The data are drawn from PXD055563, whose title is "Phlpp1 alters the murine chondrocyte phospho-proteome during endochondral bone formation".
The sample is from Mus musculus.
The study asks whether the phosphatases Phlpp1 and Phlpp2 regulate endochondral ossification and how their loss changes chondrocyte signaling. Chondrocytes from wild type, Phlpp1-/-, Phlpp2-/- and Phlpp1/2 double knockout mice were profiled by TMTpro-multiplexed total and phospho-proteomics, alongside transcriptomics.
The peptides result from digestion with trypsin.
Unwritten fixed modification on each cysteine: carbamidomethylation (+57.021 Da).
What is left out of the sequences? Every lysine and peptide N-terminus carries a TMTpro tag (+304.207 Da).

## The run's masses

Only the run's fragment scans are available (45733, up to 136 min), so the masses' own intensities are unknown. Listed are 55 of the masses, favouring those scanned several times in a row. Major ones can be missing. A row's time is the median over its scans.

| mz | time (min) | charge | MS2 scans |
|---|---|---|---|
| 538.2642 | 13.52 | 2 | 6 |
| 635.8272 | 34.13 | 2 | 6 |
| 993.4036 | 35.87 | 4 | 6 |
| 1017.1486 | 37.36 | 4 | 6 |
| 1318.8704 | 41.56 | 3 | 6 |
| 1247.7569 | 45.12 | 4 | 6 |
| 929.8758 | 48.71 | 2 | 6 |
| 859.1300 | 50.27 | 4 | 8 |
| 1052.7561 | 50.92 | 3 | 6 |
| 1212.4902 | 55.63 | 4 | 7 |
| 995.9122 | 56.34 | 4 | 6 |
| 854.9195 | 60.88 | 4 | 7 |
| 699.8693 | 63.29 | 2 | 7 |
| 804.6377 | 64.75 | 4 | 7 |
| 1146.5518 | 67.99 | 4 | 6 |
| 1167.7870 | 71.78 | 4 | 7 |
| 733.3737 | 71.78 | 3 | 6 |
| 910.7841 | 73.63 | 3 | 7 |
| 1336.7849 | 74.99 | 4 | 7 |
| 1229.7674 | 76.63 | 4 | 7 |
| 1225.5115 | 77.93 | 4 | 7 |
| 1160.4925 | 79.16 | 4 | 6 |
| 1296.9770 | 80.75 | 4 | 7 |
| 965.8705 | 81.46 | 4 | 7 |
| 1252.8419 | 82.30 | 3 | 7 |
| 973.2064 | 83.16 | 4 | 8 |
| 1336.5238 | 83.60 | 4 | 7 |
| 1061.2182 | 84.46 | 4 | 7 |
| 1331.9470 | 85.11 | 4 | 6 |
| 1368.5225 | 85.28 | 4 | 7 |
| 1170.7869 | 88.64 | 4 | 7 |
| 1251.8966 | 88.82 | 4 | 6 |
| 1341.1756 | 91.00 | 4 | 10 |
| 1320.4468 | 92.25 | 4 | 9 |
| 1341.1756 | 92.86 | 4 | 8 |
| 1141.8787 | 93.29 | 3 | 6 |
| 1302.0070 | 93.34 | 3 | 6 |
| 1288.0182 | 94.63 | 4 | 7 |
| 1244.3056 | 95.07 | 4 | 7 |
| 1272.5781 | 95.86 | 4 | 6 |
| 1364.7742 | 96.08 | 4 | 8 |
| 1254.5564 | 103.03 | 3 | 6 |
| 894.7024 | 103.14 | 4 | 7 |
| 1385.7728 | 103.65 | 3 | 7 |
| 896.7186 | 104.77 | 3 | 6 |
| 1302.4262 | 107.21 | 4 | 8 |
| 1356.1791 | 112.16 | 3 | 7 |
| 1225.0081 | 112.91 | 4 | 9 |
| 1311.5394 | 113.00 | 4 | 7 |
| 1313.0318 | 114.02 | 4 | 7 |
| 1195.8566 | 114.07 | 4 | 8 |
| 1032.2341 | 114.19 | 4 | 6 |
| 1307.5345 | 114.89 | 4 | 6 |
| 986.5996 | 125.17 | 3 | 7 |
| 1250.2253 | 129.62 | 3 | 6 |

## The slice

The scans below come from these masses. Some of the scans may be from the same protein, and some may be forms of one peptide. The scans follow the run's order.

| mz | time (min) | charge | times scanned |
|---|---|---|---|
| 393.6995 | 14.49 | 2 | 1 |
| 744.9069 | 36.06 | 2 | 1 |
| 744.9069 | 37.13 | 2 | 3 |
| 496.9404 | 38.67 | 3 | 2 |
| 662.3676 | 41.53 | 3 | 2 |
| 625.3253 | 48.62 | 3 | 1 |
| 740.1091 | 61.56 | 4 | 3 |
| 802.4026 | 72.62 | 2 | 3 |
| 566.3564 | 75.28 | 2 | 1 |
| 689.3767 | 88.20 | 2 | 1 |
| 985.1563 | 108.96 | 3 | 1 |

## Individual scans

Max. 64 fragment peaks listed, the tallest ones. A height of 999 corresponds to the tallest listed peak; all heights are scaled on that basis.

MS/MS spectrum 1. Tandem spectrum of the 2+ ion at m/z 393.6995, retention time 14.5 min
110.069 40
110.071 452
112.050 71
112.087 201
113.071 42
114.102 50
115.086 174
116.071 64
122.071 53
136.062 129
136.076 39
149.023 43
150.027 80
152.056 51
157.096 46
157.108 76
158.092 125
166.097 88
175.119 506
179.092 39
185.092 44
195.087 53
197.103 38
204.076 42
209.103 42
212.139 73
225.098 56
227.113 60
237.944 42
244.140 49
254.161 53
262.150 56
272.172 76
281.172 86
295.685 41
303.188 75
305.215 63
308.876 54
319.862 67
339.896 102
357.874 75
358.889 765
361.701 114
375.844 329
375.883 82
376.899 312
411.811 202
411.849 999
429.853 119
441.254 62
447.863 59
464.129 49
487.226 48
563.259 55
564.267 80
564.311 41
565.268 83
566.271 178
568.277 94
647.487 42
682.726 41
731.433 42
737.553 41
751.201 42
Labelled peaks: -
Ranking: unknown

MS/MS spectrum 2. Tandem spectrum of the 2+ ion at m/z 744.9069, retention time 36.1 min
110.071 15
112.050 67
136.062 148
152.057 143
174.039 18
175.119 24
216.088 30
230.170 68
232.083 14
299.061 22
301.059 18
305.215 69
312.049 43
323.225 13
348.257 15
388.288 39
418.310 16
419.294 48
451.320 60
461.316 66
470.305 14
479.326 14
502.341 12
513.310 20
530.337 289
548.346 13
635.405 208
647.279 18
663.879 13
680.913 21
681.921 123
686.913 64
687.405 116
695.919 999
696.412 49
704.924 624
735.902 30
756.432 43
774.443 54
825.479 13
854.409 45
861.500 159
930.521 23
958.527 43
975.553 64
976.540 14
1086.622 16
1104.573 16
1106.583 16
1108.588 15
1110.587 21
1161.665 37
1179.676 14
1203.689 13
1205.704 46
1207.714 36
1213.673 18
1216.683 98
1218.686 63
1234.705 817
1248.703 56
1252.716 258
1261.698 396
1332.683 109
Labelled peaks: 451.320: y1, 635.405: y3, 861.500: y5, 461.316: b1, 854.409: b4, 930.521: y6-H3PO4, 530.337: b2-H3PO4, 756.432: b4-H3PO4, 695.919: precursor-H3PO4 2+, 735.902: precursor-H2O 2+, 305.215: tag ion
Ranking:
1) RS[+79.9663]PEPSK [95%]
Source protein: Nuclear receptor corepressor 2 (Ncor2, Q9WU42)

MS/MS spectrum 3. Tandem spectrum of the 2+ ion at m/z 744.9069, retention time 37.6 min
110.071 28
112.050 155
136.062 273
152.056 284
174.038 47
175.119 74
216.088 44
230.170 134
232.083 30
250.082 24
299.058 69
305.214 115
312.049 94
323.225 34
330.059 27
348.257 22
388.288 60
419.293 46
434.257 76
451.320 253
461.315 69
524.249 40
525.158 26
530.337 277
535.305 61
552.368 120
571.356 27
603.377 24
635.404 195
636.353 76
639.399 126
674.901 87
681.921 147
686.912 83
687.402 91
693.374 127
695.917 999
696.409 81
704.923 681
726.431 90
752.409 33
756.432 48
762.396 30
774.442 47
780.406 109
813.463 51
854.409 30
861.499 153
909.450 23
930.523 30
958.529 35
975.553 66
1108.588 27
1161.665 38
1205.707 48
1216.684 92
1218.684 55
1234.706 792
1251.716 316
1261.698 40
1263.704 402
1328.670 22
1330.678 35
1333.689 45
The same precursor as scan 2, but 2 min later. Shared peaks include scan 2's b1, b4, y1, y3 and y5.
Labelled peaks: 451.320: y1, 635.404: y3, 861.499: y5, 461.315: b1, 854.409: b4, 930.523: y6-H3PO4, 530.337: b2-H3PO4, 756.432: b4-H3PO4, 695.917: precursor-H3PO4 2+, 305.214: tag ion
Ranking:
1) RS[+79.9663]PEPSK [90%]
Source protein: Nuclear receptor corepressor 2 (Ncor2, Q9WU42)

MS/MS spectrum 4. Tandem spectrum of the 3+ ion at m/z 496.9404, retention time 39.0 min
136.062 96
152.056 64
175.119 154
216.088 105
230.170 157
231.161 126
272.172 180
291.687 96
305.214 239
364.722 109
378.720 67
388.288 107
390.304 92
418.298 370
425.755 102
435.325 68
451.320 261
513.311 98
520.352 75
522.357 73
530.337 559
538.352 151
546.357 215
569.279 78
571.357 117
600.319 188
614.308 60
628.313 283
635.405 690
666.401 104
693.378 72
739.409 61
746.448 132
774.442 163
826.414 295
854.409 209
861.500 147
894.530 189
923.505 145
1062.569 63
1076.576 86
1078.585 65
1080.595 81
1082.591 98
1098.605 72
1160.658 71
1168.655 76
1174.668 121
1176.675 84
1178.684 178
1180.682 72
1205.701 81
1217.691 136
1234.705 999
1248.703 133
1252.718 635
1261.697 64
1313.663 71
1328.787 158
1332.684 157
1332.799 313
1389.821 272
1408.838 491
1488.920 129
Same neutral mass as scan 2, in a different charge state, but 3 min later. Shared peaks include that scan's b4, y1, y3 and y5.
Labelled peaks: 451.320: y1, 538.352: y2, 635.405: y3, 861.500: y5, 231.161: b1 2+, 628.313: b2, 854.409: b4, 530.337: b2-H3PO4, 378.720: b4-H3PO4 2+, 600.319: a2, 826.414: a4, 305.214: tag ion
Ranking:
1) RS[+79.9663]PEPSK [99%]
Source protein: Nuclear receptor corepressor 2 (Ncor2, Q9WU42)

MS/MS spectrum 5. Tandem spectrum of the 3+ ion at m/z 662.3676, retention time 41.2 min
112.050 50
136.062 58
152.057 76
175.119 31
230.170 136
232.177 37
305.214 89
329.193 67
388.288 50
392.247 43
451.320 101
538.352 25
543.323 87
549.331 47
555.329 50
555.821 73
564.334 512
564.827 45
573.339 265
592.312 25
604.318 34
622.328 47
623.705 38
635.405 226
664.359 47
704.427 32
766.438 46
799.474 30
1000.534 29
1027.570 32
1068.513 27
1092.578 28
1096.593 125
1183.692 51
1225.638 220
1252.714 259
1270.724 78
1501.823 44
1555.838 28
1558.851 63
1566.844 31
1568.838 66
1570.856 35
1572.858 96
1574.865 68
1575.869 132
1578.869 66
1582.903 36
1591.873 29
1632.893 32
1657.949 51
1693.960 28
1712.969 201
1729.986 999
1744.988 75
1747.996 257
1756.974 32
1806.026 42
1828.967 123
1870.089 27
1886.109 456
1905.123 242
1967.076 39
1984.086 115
Labelled peaks: 451.320: y1, 538.352: y2, 635.405: y3, 392.247: b1, 664.359: b4, 1183.692: b6, 704.427: y4-H3PO4, 1252.714: b7-H3PO4, 305.214: tag ion
Ranking:
1) STGNSKS[+79.9663]PSK [90%]
Source protein: Tyrosine-protein kinase BAZ1B (Baz1b, Q9Z277)

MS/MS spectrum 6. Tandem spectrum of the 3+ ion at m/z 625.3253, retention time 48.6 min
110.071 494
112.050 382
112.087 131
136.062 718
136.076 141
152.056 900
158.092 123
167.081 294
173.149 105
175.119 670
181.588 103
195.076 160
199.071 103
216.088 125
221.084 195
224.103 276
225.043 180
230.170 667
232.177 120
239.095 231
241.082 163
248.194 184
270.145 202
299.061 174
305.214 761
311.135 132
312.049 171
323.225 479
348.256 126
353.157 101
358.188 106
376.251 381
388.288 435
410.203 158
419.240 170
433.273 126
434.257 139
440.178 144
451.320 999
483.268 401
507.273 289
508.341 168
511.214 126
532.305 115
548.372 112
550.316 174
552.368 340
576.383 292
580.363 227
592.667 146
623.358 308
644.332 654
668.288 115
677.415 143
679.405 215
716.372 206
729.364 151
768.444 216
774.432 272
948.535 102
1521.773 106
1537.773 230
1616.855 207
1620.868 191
Labelled peaks: 451.320: y1, 508.341: y2, 679.405: y5, 507.273: b2, 644.332: b3, 358.188: b4 2+, 110.071: H immonium, 305.214: tag ion
Ranking:
1) SDHALTS[+79.9663]PGGGGK picked at isotope +2 [30%]
2) SDHALT[+79.9663]SPGGGGK picked at isotope +2 [15%]
Source protein: Nuclear receptor corepressor 2 (Ncor2, Q9WU42), if the peptide is right

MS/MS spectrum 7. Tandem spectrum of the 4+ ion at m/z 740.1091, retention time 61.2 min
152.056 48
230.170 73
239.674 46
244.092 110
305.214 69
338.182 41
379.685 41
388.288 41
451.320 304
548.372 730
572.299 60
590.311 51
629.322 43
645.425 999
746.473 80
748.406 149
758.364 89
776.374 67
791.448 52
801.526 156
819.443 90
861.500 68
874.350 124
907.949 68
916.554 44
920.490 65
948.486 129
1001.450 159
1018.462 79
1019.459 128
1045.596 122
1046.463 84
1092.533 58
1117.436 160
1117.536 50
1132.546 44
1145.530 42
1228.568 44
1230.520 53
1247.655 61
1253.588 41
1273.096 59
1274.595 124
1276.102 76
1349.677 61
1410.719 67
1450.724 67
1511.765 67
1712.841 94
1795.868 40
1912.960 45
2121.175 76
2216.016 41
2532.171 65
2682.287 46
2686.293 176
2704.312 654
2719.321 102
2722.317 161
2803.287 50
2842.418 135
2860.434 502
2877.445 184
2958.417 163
Labelled peaks: -
Ranking: none found

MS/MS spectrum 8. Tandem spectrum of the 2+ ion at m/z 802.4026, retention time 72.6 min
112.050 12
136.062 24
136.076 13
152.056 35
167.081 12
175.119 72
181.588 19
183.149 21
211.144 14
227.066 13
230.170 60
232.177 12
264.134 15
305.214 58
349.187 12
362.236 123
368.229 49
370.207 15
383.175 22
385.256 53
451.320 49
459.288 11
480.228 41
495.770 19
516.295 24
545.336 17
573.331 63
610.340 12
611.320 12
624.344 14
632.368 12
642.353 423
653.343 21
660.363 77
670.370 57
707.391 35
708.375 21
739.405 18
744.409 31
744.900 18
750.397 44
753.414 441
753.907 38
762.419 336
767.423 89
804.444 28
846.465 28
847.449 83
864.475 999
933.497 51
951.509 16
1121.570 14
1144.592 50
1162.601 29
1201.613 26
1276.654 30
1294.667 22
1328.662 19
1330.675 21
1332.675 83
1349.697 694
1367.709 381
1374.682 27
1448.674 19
Labelled peaks: 175.119: y1, 385.256: y3, 516.295: y4, 670.370: y6, 767.423: y7, 864.475: y8, 362.236: b1, 459.288: b2, 573.331: b3, 368.229: y3-NH3, 653.343: y6-NH3, 750.397: y7-NH3, 847.449: y8-NH3, 1144.592: y11-H3PO4, 642.353: b4-H3PO4, 739.405: b5-H3PO4, 1121.570: b9-H3PO4, 545.336: a3, 753.414: precursor-H3PO4 2+, 183.149: int(PL-CO), 211.144: int(PL), 349.187: int(PPPG), 383.175: int(PPGM), 480.228: int(PPPGM), 305.214: tag ion
Ranking:
1) GPNS[+79.9663]PPPGMPLR [99%]
Source protein: ATPase PAAT (Paat, Q9D2Q3)

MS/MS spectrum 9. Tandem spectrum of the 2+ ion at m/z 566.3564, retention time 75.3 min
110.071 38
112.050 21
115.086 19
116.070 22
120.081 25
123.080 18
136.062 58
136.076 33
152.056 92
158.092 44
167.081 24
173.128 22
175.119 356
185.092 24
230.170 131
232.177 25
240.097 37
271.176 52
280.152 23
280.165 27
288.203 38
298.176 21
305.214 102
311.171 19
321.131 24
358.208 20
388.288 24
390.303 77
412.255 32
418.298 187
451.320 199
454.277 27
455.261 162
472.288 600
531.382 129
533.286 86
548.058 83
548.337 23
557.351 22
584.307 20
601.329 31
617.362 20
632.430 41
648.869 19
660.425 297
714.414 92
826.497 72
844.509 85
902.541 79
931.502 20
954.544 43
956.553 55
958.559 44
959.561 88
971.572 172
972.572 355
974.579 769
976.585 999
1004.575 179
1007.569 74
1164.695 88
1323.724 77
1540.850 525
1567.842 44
Labelled peaks: 175.119: y1, 472.288: y4, 601.329: y5, 714.414: y6, 418.298: b1, 531.382: b2, 660.425: b3, 158.092: y1-NH3, 358.208: y3-NH3, 454.277: y4-H2O, 455.261: y4-NH3, 584.307: y5-NH3, 390.303: a1, 632.430: a3, 557.351: precursor-H2O 2+, 280.165: int(PLS-H2O), 298.176: int(PLS), 305.214: tag ion
Ranking:
1) LLEPLSR [60%]

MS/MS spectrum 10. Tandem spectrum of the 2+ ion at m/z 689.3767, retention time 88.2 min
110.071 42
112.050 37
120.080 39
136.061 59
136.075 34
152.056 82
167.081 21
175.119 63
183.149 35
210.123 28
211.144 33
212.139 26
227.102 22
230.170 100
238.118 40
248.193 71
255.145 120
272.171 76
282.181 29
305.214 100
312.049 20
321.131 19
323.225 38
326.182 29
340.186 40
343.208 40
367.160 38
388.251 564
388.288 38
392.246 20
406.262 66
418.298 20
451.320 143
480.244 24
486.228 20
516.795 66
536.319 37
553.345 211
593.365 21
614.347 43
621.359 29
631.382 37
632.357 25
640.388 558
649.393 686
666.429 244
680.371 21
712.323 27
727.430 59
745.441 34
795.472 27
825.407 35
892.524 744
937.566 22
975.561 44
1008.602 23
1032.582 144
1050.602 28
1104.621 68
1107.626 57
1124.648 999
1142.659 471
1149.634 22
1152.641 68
Labelled peaks: 175.119: y1, 272.171: y2, 343.208: y3, 553.345: y5, 666.429: y6, 795.472: y7, 892.524: y8, 486.228: b1, 712.323: b3, 825.407: b4, 255.145: y2-NH3, 326.182: y3-NH3, 536.319: y5-NH3, 614.347: b3-H3PO4, 727.430: b4-H3PO4, 937.566: b6-H3PO4, 1008.602: b7-H3PO4, 640.388: precursor-H3PO4 2+, 680.371: precursor-H2O 2+, 183.149: int(LP-CO), 211.144: int(LP), 227.102: int(PE), 282.181: int(PLA), 340.186: int(PEL), 621.359: int(PELPLA), 305.214: tag ion
Ranking:
1) T[+79.9663]PELPLAPR [99%]
Source protein: Nuclear receptor corepressor 2 (Ncor2, Q9WU42)

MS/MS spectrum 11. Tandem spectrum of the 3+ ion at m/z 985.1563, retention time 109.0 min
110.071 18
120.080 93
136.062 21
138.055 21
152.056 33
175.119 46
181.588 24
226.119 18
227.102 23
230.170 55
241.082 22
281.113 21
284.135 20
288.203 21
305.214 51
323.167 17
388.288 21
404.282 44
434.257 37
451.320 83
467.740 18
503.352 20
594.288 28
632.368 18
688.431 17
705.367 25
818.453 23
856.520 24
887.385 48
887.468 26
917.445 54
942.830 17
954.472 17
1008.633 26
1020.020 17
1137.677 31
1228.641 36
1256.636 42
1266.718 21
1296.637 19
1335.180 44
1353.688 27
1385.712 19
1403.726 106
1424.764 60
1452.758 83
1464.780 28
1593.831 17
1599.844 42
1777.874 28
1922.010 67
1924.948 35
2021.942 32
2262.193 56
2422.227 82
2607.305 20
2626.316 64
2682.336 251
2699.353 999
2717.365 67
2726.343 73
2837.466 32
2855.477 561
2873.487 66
Labelled peaks: 175.119: y1, 434.257: b1, 594.288: b2, 467.740: b5 2+, 1256.636: b8, 1353.688: b9, 1452.758: b10, 1924.948: b15, 705.367: y7-H3PO4, 818.453: y8-H3PO4, 1403.726: y14-H3PO4, 1599.844: y16-H3PO4, 1922.010: y19-H3PO4, 2262.193: y22-H3PO4, 2422.227: y23-H3PO4, 917.445: b5-NH3, 954.472: b15-NH3 2+, 1228.641: a8, 1424.764: a10, 120.080: F immonium, 305.214: tag ion
Ranking:
1) ECPSRPPQPVPNSSSLLGS[+79.9663]LFGSR [55%]
2) ECPSRPPQPVPNSSSLLGSLFGS[+79.9663]R [35%]
Source protein: IQ motif and Sec7 domain 1 (Iqsec1, E9PUA3)

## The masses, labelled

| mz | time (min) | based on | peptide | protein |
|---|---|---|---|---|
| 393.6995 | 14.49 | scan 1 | unknown | - |
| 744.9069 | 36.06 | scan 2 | RS[+79.9663]PEPSK | Ncor2 |
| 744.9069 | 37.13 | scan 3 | RS[+79.9663]PEPSK | Ncor2 |
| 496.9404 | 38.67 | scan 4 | RS[+79.9663]PEPSK | Ncor2 |
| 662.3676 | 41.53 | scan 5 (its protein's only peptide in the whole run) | STGNSKS[+79.9663]PSK | Baz1b (rests on one peptide) |
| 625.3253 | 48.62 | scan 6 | SDHALTS[+79.9663]PGGGGK picked at isotope +2 (only a guess) | Ncor2, if the peptide is right |
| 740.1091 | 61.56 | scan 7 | unknown | - |
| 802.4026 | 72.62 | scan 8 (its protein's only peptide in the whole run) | GPNS[+79.9663]PPPGMPLR | Paat (rests on one peptide) |
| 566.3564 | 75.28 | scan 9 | LLEPLSR (uncertain) | - |
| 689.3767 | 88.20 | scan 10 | T[+79.9663]PELPLAPR | Ncor2 |
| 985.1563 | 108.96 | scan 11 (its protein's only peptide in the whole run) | ECPSRPPQPVPNSSSLLGS[+79.9663]LFGSR (site uncertain) | Iqsec1 (rests on one peptide) |

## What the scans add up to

- Scans 2, 3, 4 and 10: 2 peptides of Nuclear receptor corepressor 2 (Ncor2, Q9WU42). These scans cover residues 1406-1414 and 2160-2166 of its 2472 residues. Scan 6 may belong here too.